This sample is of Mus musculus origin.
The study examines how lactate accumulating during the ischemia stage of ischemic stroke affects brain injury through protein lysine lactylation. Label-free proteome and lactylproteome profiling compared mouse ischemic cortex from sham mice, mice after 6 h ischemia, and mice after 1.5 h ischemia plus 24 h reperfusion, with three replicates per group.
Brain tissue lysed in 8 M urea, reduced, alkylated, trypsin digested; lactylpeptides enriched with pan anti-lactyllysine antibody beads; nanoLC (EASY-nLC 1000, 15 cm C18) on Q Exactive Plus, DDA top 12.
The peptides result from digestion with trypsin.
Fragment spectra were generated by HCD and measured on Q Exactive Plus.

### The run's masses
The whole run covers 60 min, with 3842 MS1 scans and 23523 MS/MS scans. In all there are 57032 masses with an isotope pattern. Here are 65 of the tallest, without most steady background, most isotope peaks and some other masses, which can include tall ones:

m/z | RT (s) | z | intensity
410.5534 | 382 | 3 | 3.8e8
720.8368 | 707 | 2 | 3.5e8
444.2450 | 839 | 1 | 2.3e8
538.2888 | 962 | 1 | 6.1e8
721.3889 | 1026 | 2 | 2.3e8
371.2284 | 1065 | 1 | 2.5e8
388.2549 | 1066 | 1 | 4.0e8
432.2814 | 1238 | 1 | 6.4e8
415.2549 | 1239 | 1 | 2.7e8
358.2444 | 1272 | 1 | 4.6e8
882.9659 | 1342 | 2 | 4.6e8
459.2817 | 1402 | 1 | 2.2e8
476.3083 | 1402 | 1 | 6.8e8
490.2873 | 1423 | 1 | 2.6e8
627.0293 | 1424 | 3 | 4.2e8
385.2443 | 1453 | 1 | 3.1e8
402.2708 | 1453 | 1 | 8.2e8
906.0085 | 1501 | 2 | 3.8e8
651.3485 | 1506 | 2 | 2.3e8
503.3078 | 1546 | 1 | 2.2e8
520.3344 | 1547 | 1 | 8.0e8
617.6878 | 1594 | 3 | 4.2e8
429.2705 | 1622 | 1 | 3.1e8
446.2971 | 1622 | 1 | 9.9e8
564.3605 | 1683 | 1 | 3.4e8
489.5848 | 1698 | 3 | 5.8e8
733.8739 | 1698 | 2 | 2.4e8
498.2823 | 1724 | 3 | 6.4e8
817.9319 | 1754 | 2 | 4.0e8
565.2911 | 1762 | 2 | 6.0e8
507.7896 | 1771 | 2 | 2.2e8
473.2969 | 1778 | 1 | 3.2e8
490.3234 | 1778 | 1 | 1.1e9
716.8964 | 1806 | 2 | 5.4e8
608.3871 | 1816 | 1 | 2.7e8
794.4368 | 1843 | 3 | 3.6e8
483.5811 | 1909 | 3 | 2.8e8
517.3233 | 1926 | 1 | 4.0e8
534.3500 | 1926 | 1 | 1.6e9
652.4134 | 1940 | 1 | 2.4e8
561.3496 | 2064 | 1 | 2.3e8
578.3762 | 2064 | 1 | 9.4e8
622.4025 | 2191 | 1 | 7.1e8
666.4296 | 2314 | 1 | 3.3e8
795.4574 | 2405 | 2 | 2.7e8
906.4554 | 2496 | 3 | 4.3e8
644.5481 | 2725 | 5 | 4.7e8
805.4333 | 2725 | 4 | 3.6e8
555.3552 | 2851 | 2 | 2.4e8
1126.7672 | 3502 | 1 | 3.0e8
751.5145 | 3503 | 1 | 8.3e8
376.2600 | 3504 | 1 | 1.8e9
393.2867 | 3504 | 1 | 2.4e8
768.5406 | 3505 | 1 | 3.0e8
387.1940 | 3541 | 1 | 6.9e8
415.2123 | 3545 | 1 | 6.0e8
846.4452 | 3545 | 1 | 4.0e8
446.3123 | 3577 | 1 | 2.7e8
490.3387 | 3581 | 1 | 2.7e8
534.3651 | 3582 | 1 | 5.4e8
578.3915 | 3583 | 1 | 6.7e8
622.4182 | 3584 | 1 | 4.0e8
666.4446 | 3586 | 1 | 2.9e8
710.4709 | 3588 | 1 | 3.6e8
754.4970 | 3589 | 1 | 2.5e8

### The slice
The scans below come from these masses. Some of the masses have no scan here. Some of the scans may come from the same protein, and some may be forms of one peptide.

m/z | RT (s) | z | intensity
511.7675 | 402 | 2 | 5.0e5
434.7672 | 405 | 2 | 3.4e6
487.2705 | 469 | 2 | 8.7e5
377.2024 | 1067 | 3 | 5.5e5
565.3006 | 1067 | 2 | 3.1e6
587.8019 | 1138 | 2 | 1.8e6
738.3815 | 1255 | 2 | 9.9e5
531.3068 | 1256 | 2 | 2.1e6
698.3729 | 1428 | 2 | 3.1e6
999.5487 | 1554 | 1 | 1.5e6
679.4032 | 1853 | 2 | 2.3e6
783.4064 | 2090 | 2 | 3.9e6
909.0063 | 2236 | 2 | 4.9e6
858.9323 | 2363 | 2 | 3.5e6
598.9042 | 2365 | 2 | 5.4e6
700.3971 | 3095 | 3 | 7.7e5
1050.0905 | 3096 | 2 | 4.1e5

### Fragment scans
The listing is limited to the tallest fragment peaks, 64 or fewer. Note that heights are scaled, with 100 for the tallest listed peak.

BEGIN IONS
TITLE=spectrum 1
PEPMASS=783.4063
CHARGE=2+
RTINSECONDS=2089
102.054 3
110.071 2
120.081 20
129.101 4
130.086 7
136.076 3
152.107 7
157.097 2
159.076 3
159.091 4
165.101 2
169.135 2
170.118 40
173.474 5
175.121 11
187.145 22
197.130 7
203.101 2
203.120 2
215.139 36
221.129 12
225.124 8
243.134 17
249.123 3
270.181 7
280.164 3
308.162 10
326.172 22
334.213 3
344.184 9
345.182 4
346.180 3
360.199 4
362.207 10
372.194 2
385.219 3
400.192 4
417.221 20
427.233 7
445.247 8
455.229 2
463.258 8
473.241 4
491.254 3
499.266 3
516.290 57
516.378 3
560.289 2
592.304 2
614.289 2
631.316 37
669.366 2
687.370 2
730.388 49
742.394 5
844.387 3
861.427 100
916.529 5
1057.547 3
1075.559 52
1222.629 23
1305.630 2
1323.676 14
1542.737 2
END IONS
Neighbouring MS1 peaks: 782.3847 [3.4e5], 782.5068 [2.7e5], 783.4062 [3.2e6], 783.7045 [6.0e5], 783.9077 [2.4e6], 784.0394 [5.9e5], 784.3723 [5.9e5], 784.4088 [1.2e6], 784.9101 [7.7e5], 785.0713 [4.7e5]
Sequence: ELTFK[+86.0368]MVDVGGQR
Confidence in the match: 90%
Next best: n/a
Source protein: Guanine nucleotide-binding protein G(z) subunit alpha (Gnaz, O70443)
Fragment matches: a(1) (102.054), immonium F (120.081), VG-CO internal (129.101), VG internal (157.097), y(1) (175.121), a(2) (215.139), TF-CO internal (221.129), b(2)-H2O (225.124), b(2) (243.134), TF internal (249.123), b(3)-H2O (326.172), FK[+86.0368]-CO internal (334.213), b(3) (344.184), K[+86.0368]M internal (346.180), y(3) (360.199), FK[+86.0368] internal (362.207), y(4)-NH3 (400.192), y(4) (417.221), K[+86.0368]MV internal (445.247), a(4) (463.258), b(4)-H2O (473.241), b(4) (491.254), y(5)-NH3 (499.266), y(5) (516.290), y(6)-NH3 (614.289), y(6) (631.316), b(5)-H2O (687.370), y(7) (730.388), y(8) (861.427), y(9)-H2O (1057.547), y(9) (1075.559), y(10) (1222.629), y(11) (1323.676)

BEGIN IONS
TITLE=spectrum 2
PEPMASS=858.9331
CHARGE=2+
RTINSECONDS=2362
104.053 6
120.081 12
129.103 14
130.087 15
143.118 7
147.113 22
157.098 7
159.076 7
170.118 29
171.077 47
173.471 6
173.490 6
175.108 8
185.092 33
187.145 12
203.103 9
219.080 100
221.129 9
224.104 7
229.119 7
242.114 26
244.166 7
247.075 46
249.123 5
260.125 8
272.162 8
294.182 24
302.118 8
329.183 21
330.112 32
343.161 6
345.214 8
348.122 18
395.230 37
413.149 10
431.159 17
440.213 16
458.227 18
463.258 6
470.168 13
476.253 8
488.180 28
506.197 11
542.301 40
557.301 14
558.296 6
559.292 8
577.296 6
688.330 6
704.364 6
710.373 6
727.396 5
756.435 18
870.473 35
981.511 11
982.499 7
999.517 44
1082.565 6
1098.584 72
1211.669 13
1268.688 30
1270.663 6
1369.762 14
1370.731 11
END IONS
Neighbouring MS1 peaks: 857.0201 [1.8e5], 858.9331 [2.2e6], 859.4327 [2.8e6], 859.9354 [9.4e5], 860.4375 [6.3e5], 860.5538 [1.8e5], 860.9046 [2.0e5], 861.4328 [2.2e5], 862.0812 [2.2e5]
Sequence: DMTTGIVENK[+86.0368]FTFK
Confidence in the match: 90%
Next best: n/a
Source protein: Guanine nucleotide-binding protein G(z) subunit alpha (Gnaz, O70443)
Fragment matches: immonium M (104.053), immonium F (120.081), y(1)-H2O (129.103), y(1)-NH3 (130.087), y(1) (147.113), TG internal (159.076), TT-CO internal (175.108), TT-H2O internal (185.092), TT internal (203.103), a(2) (219.080), FT-CO internal (221.129), VE internal (229.119), TTG-H2O internal (242.114), b(2) (247.075), FT internal (249.123), TTG internal (260.125), TGI internal (272.162), y(2) (294.182), NK[+86.0368] internal (329.183), b(3)-H2O (330.112), VEN internal (343.161), b(3) (348.122), y(3) (395.230), b(4)-H2O (431.159), ENK[+86.0368]-H2O internal (440.213), ENK[+86.0368] internal (458.227), K[+86.0368]FT internal (463.258), NK[+86.0368]F internal (476.253), b(5)-H2O (488.180), b(5) (506.197), y(4) (542.301), NK[+86.0368]FT internal (577.296), y(5) (756.435), y(6) (870.473), y(7)-H2O (981.511), y(7)-NH3 (982.499), y(7) (999.517), y(8) (1098.584), y(9) (1211.669), y(10) (1268.688)

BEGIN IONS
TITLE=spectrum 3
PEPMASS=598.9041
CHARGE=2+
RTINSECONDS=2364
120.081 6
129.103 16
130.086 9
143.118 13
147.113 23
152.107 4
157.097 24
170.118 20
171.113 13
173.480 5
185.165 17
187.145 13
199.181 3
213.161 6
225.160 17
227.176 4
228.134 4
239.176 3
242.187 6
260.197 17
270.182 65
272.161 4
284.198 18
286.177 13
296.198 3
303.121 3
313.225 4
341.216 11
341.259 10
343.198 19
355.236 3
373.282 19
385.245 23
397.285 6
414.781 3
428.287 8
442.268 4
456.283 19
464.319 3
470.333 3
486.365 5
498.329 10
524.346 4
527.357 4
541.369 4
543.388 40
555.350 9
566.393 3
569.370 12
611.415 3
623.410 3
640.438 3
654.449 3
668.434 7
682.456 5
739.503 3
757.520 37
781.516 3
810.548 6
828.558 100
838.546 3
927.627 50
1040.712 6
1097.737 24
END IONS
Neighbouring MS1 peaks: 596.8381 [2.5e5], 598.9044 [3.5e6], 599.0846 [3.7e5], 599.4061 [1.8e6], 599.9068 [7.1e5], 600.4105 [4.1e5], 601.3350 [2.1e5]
Sequence: VGLVAK[+86.0368]GLLLK
Confidence in the match: 90%
Next best: n/a
Source protein: Interleukin enhancer-binding factor 3 (Ilf3, Q9Z1X4)
Fragment matches: a(2) (129.103), y(1)-NH3 (130.086), GL-CO internal (143.118), y(1) (147.113), b(2) (157.097), GL internal (171.113), LV-CO internal (185.165), LL-CO internal (199.181), LV internal (213.161), LL internal (227.176), a(3) (242.187), y(2) (260.197), b(3) (270.182), K[+86.0368]G internal (272.161), LVA internal (284.198), AK[+86.0368] internal (286.177), AK[+86.0368]G internal (343.198), y(3) (373.282), VAK[+86.0368] internal (385.245), GLLL internal (397.285), y(7)++ (414.781), VAK[+86.0368]G internal (442.268), AK[+86.0368]GL internal (456.283), y(8)++ (464.319), y(4) (486.365), LVAK[+86.0368] internal (498.329), y(5) (543.388), y(6) (757.520), y(7) (828.558), y(8) (927.627), y(9) (1040.712), y(10) (1097.737)

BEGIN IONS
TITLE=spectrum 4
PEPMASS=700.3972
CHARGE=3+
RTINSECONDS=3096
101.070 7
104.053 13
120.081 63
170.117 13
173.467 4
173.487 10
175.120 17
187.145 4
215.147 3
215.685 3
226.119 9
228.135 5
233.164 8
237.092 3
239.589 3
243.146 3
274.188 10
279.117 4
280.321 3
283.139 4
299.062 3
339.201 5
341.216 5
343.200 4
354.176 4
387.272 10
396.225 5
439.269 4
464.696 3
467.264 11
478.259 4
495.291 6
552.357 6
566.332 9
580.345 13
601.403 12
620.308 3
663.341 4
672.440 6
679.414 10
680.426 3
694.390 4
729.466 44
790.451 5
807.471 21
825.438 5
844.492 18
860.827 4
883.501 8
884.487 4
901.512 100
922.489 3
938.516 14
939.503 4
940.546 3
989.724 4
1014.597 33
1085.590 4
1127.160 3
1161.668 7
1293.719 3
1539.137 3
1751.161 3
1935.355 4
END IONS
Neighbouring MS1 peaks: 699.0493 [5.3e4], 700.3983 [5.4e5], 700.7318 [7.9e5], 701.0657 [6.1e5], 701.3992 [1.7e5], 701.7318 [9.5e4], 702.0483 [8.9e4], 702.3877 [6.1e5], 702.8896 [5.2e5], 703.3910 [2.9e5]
Sequence: LAGPQLVQMFIGDGAK[+86.0368]LVR
Confidence in the match: 90%
Next best: n/a
Source protein: 26S proteasome regulatory subunit 6A (Psmc3, O88685)
Fragment matches: immonium Q (101.070), immonium M (104.053), immonium F (120.081), y(1) (175.120), PQ internal (226.119), VQ internal (228.135), y(2) (274.188), MF internal (279.117), GPQ internal (283.139), b(4) (339.201), GAK[+86.0368] internal (343.200), AGPQ internal (354.176), y(3) (387.272), GPQL internal (396.225), a(5) (439.269), b(5) (467.264), PQLVQ internal (566.332), b(6) (580.345), y(4) (601.403), y(5) (672.440), b(7) (679.414), parent-H2O+++ (694.390), y(6) (729.466), b(8)-NH3 (790.451), b(8) (807.471), y(7) (844.492), y(8)-H2O (883.501), y(8)-NH3 (884.487), y(8) (901.512), b(9) (938.516), y(9) (1014.597), b(10) (1085.590), y(10) (1161.668)

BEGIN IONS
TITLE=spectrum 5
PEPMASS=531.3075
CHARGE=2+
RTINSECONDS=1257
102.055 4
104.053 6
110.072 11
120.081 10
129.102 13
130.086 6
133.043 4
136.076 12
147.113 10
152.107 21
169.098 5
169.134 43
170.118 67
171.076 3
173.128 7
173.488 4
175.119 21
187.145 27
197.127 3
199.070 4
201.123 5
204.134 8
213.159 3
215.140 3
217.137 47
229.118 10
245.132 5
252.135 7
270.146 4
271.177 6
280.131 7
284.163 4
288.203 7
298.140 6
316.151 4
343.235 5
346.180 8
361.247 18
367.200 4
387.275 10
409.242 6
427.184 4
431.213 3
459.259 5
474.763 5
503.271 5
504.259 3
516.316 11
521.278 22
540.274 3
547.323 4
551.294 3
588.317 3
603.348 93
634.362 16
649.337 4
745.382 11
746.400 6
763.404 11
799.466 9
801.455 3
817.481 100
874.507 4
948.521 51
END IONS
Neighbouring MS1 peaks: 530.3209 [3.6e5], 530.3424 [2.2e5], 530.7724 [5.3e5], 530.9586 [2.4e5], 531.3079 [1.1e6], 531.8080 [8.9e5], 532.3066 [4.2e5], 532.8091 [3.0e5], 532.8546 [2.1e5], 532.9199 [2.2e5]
Sequence: IMK[+86.0368]SEVLR
Confidence in the match: 90%
Next best: n/a
Source protein: 26S proteasome regulatory subunit 6A (Psmc3, O88685)
Fragment matches: immonium E (102.055), immonium M (104.053), y(1) (175.119), EV-CO internal (201.123), VL internal (213.159), a(2) (217.137), EV internal (229.118), b(2) (245.132), y(2)-NH3 (271.177), y(2) (288.203), SEV-H2O internal (298.140), SEV internal (316.151), MK[+86.0368] internal (346.180), y(3) (387.275), y(6)++ (409.242), K[+86.0368]SE internal (431.213), b(3) (459.259), y(7)++ (474.763), y(4) (516.316), y(5) (603.348), y(6)-H2O (799.466), y(6) (817.481), y(7) (948.521)

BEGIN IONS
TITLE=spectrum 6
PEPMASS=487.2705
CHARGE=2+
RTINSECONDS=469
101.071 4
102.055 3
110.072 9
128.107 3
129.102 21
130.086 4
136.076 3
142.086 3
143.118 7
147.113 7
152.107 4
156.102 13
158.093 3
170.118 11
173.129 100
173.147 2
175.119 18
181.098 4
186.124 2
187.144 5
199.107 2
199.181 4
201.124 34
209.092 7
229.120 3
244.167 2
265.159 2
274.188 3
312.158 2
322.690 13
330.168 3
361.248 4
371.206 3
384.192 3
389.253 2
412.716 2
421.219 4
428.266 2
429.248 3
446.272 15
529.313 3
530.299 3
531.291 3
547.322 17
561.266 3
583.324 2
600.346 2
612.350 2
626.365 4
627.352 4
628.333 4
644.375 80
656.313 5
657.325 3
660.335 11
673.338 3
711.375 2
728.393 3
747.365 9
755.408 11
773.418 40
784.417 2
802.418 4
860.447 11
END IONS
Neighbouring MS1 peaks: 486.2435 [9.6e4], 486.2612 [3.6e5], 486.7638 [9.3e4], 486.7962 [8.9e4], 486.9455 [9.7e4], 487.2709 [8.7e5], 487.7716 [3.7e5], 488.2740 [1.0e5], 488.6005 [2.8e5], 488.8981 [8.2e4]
Sequence: TVEPTGK[+86.0368]R
Confidence in the match: 90%
Next best: n/a
Source protein: RNA-binding protein Ro60 (RO60, O08848)
Fragment matches: immonium E (102.055), y(1)-NH3 (158.093), a(2) (173.129), y(1) (175.119), PT-H2O internal (181.098), PT internal (199.107), b(2) (201.124), VE internal (229.120), y(4)-H2O++ (265.159), b(3)-H2O (312.158), y(5)++ (322.690), b(3) (330.168), y(2) (389.253), y(3)-H2O (428.266), y(3)-NH3 (429.248), y(3) (446.272), y(4)-H2O (529.313), y(4)-NH3 (530.299), y(4) (547.322), y(5)-H2O (626.365), y(5)-NH3 (627.352), y(5) (644.375), y(6)-H2O (755.408), y(6) (773.418)

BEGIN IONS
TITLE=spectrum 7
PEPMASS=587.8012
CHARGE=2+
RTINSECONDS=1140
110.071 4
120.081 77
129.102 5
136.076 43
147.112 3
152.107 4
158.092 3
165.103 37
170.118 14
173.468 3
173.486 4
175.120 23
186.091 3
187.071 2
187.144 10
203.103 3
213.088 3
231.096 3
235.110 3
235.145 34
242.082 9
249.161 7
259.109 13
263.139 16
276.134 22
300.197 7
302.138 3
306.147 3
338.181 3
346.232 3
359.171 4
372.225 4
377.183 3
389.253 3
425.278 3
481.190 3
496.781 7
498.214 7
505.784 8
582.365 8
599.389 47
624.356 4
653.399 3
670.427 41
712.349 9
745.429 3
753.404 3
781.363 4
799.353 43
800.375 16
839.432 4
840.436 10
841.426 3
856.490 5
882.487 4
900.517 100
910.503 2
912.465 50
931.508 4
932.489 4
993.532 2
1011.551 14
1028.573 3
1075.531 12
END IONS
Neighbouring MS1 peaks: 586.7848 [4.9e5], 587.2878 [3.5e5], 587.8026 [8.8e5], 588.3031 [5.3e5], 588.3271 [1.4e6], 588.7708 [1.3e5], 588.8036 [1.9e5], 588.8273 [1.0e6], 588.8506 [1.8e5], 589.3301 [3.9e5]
Sequence: VYISK[+86.0368]C[+57.0215]YR
Confidence in the match: 90%
Next best: n/a
Source protein: Regulator of microtubule dynamics protein 3 (Rmdn3, Q3UJU9)
Fragment matches: immonium Y (136.076), y(1)-NH3 (158.092), y(1) (175.120), a(2) (235.145), b(2) (263.139), y(2) (338.181), y(3)-NH3 (481.190), y(3) (498.214), y(4) (712.349), y(5)-H2O (781.363), y(6) (912.465), y(7) (1075.531)

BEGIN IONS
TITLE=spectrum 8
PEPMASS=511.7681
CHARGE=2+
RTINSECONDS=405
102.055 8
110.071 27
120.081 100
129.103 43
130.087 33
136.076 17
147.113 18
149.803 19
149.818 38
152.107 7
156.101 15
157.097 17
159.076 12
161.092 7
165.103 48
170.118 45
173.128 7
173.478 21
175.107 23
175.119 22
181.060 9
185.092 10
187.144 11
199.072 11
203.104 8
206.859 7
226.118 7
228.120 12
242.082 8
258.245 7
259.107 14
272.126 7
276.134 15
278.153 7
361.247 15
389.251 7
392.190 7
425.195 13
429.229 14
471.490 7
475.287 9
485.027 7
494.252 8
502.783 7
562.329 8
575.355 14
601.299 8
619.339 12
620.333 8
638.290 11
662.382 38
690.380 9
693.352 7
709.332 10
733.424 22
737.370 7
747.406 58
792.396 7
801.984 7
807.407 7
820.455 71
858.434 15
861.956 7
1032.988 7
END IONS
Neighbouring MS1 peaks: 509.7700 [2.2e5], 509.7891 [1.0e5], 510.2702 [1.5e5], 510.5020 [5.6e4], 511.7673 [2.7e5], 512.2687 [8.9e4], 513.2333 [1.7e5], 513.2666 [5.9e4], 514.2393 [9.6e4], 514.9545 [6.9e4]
Sequence: FQGAGSNK[+86.0368]K
Confidence in the match: 90%
Next best: n/a
Source protein: Interleukin enhancer-binding factor 3 (Ilf3, Q9Z1X4)
Fragment matches: immonium F (120.081), y(1)-H2O (129.103), y(1)-NH3 (130.087), y(1) (147.113), b(2)-NH3 (259.107), b(2) (276.134), y(2) (361.247), y(8)-H2O++ (429.229), y(3) (475.287), y(4) (562.329), y(5) (619.339), y(6) (690.380), y(7) (747.406), y(8)-NH3 (858.434)

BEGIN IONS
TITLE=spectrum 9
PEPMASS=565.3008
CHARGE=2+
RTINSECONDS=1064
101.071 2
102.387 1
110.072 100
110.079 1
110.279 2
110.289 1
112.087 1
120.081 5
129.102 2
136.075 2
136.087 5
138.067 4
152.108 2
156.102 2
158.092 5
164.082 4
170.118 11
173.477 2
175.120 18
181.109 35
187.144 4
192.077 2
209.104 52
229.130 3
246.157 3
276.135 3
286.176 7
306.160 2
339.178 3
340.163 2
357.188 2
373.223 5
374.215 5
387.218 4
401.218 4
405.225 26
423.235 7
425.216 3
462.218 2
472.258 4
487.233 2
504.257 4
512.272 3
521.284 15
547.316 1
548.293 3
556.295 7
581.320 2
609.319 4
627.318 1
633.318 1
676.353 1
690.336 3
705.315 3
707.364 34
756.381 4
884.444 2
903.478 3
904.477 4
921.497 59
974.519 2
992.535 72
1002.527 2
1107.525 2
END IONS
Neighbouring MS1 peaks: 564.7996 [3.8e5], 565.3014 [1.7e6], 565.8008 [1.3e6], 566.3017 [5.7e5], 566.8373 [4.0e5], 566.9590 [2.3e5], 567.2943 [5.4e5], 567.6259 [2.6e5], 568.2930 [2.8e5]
Sequence: HAK[+86.0368]WFQAR
Confidence in the match: 90%
Next best: n/a
Source protein: Interleukin enhancer-binding factor 3 (Ilf3, Q9Z1X4) (or a close relative)
Fragment matches: immonium Q (101.071), immonium H (110.072), immonium R-NH3 (112.087), immonium F (120.081), y(1)-NH3 (158.092), y(1) (175.120), a(2) (181.109), b(2) (209.104), y(2)-NH3 (229.130), y(2) (246.157), FQ internal (276.135), AK[+86.0368] internal (286.176), y(3)-NH3 (357.188), K[+86.0368]W-CO internal (373.223), y(3) (374.215), K[+86.0368]W internal (401.218), b(3)-H2O (405.225), b(3) (423.235), WFQ internal (462.218), AK[+86.0368]W internal (472.258), y(4)-NH3 (504.257), y(4) (521.284), parent-H2O++ (556.295), a(4) (581.320), b(4) (609.319), y(5)-NH3 (690.336), y(5) (707.364), b(5) (756.381), b(6) (884.444), y(6)-NH3 (904.477), y(6) (921.497), y(7) (992.535)

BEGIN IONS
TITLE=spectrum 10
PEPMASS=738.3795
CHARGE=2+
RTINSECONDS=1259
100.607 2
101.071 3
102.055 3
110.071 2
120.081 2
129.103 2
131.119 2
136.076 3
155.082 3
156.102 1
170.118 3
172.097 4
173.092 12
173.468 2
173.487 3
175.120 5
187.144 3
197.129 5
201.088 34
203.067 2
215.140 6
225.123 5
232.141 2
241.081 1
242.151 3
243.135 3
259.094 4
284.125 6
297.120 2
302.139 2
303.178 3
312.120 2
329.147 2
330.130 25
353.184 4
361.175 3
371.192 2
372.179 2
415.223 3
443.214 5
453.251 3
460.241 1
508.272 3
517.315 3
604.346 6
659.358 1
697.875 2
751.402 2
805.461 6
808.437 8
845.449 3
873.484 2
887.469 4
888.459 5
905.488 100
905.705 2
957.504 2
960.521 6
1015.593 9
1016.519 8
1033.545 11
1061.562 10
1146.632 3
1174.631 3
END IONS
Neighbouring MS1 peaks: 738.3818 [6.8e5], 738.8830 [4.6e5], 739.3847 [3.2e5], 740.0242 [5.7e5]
Sequence: AEELQPGFSK[+86.0368]AGR
Confidence in the match: 90%
Next best: n/a
Source protein: Regulator of microtubule dynamics protein 3 (Rmdn3, Q3UJU9)
Fragment matches: immonium Q (101.071), immonium E (102.055), immonium F (120.081), PG internal (155.082), a(2) (173.092), y(1) (175.120), b(2) (201.088), EL-CO internal (215.140), EL-H2O internal (225.123), y(2) (232.141), EE-H2O internal (241.081), LQ internal (242.151), EL internal (243.135), EE internal (259.094), a(3) (302.139), y(3) (303.178), b(3)-H2O (312.120), b(3) (330.130), ELQ-H2O internal (353.184), ELQ internal (371.192), EEL internal (372.179), a(4) (415.223), b(4) (443.214), y(8)++ (453.251), y(9)-H2O++ (508.272), y(4) (517.315), y(5) (604.346), y(7) (808.437), y(8)-H2O (887.469), y(8)-NH3 (888.459), y(8) (905.488), y(9)-NH3 (1016.519), y(9) (1033.545), y(10) (1146.632)

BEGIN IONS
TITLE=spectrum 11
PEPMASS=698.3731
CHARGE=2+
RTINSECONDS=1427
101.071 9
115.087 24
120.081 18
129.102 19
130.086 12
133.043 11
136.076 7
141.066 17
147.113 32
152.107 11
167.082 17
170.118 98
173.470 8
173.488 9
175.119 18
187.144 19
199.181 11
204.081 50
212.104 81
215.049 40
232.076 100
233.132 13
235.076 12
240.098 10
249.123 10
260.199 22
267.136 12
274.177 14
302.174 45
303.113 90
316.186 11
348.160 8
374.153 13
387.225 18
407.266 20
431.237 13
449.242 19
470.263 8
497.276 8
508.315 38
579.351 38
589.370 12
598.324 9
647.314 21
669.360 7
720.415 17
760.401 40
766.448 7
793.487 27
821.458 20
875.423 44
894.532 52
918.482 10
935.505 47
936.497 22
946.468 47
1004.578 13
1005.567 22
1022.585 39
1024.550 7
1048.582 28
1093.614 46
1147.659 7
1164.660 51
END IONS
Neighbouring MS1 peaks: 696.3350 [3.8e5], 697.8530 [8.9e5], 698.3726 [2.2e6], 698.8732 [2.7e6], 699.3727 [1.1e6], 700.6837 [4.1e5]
Sequence: AC[+57.0215]AAQTK[+86.0368]ATFLK
Confidence in the match: 90%
Next best: n/a
Source protein: 26S proteasome regulatory subunit 6A (Psmc3, O88685)
Fragment matches: immonium Q (101.071), immonium F (120.081), y(1)-H2O (129.102), y(1)-NH3 (130.086), immonium C(cam) (133.043), y(1) (147.113), a(2) (204.081), b(2) (232.076), TF internal (249.123), y(2) (260.199), b(3) (303.113), TK[+86.0368] internal (316.186), b(4) (374.153), TK[+86.0368]A internal (387.225), y(3) (407.266), y(4) (508.315), y(5) (579.351), y(6) (793.487), y(7) (894.532), y(8)-H2O (1004.578), y(8)-NH3 (1005.567), y(8) (1022.585), y(9) (1093.614), y(10) (1164.660)

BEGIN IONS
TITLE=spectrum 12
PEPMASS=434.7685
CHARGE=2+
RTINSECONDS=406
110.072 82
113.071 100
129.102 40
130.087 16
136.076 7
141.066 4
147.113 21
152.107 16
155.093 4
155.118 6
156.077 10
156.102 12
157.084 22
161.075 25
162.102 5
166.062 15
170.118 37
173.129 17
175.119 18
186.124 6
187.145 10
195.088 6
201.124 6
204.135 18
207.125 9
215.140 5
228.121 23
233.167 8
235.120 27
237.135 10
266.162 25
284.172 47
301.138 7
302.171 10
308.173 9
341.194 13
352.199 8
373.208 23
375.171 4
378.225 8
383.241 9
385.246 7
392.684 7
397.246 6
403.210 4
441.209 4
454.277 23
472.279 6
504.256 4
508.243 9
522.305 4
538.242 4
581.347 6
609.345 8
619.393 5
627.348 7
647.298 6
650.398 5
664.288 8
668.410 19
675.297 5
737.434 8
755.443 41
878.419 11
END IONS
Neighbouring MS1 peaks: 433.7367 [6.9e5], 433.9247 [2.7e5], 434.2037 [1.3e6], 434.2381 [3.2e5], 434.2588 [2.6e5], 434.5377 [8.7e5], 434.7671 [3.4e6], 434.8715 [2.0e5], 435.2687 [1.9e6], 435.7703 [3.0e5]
Sequence: LSK[+86.0368]AVHK
Confidence in the match: 90%
Next best: n/a
Source protein: Alpha-1-antitrypsin 1-2 (Serpina1b, P22599) (or a close relative)
Fragment matches: immonium H (110.072), y(1)-H2O (129.102), y(1)-NH3 (130.087), y(1) (147.113), a(2) (173.129), b(2) (201.124), y(2)-H2O (266.162), y(2) (284.172), AVH internal (308.173), SK[+86.0368]A internal (373.208), y(6)++ (378.225), y(3) (383.241), K[+86.0368]AV internal (385.246), b(3)-H2O (397.246), y(4) (454.277), SK[+86.0368]AV internal (472.279), K[+86.0368]AVH internal (522.305), y(5) (668.410), y(6)-H2O (737.434), y(6) (755.443)

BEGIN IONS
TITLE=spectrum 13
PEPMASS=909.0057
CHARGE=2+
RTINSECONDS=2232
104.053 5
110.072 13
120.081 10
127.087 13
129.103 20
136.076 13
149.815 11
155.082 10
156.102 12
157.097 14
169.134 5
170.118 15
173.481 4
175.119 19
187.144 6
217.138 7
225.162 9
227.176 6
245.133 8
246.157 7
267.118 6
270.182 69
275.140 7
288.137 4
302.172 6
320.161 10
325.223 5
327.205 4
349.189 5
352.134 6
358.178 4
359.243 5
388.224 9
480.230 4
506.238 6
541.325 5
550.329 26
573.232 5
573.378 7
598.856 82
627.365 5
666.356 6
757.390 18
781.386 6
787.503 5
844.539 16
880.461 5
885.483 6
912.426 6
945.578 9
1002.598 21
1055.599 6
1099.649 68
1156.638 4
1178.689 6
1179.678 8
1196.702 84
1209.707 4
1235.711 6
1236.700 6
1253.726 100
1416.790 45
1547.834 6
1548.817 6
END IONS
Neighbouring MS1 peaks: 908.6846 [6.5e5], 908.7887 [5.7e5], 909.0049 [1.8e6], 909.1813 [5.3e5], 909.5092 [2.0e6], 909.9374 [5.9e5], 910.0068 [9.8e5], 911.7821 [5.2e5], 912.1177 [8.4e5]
Sequence: GVLMYGPPGTGK[+86.0368]TLLAR
Confidence in the match: 90%
Next best: n/a
Source protein: 26S proteasome regulatory subunit 6A (Psmc3, O88685)
Fragment matches: immonium M (104.053), GP-CO internal (127.087), a(2) (129.103), immonium Y (136.076), GP internal (155.082), b(2) (157.097), y(1) (175.119), LM-CO internal (217.138), LL internal (227.176), LM internal (245.133), y(2) (246.157), b(3) (270.182), MYG internal (352.134), y(3) (359.243), y(10)-H2O++ (541.325), y(10)++ (550.329), y(5) (573.378), y(11)++ (598.856), y(12)++ (627.365), y(6) (787.503), y(8) (945.578), y(9) (1002.598), y(10) (1099.649), y(11)-H2O (1178.689), y(11)-NH3 (1179.678), y(11) (1196.702), y(12)-H2O (1235.711), y(12)-NH3 (1236.700), y(12) (1253.726), y(13) (1416.790), y(14) (1547.834)

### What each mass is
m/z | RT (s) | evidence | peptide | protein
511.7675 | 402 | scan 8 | FQGAGSNK[+86.0368]K | Ilf3
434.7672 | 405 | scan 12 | LSK[+86.0368]AVHK | Serpina1b (or a close relative)
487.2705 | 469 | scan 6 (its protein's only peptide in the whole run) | TVEPTGK[+86.0368]R | RO60 (rests on one peptide)
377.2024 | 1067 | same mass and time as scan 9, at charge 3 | HAK[+86.0368]WFQAR | Ilf3 (or a close relative)
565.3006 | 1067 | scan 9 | HAK[+86.0368]WFQAR | Ilf3 (or a close relative)
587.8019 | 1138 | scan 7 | VYISK[+86.0368]C[+57.0215]YR | Rmdn3
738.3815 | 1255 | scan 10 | AEELQPGFSK[+86.0368]AGR | Rmdn3
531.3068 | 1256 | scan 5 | IMK[+86.0368]SEVLR | Psmc3
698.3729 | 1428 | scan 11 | AC[+57.0215]AAQTK[+86.0368]ATFLK | Psmc3
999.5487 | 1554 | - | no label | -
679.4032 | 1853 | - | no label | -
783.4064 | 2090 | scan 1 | ELTFK[+86.0368]MVDVGGQR | Gnaz
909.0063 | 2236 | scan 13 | GVLMYGPPGTGK[+86.0368]TLLAR | Psmc3
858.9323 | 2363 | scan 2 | DMTTGIVENK[+86.0368]FTFK | Gnaz
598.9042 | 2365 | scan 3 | VGLVAK[+86.0368]GLLLK | Ilf3
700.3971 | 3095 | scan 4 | LAGPQLVQMFIGDGAK[+86.0368]LVR | Psmc3
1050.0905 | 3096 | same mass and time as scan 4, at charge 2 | LAGPQLVQMFIGDGAK[+86.0368]LVR | Psmc3

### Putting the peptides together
- Scans 1 and 2: 2 peptides of Guanine nucleotide-binding protein G(z) subunit alpha (Gnaz, O70443). These scans cover residues 180-206 of its 355 residues.
- Scans 3, 8 and 9: 3 peptides of Interleukin enhancer-binding factor 3 (Ilf3, Q9Z1X4). These scans cover residues 95-105, 212-219 and 566-574 of its 898 residues. 1 of the peptides could also come from a close relative.
- Scans 4, 5, 11 and 13: 4 peptides of 26S proteasome regulatory subunit 6A (Psmc3, O88685). These scans cover residues 57-64 and 225-272 of its 442 residues.
- Scans 7 and 10: 2 peptides of Regulator of microtubule dynamics protein 3 (Rmdn3, Q3UJU9). These scans cover residues 410-430 of its 470 residues.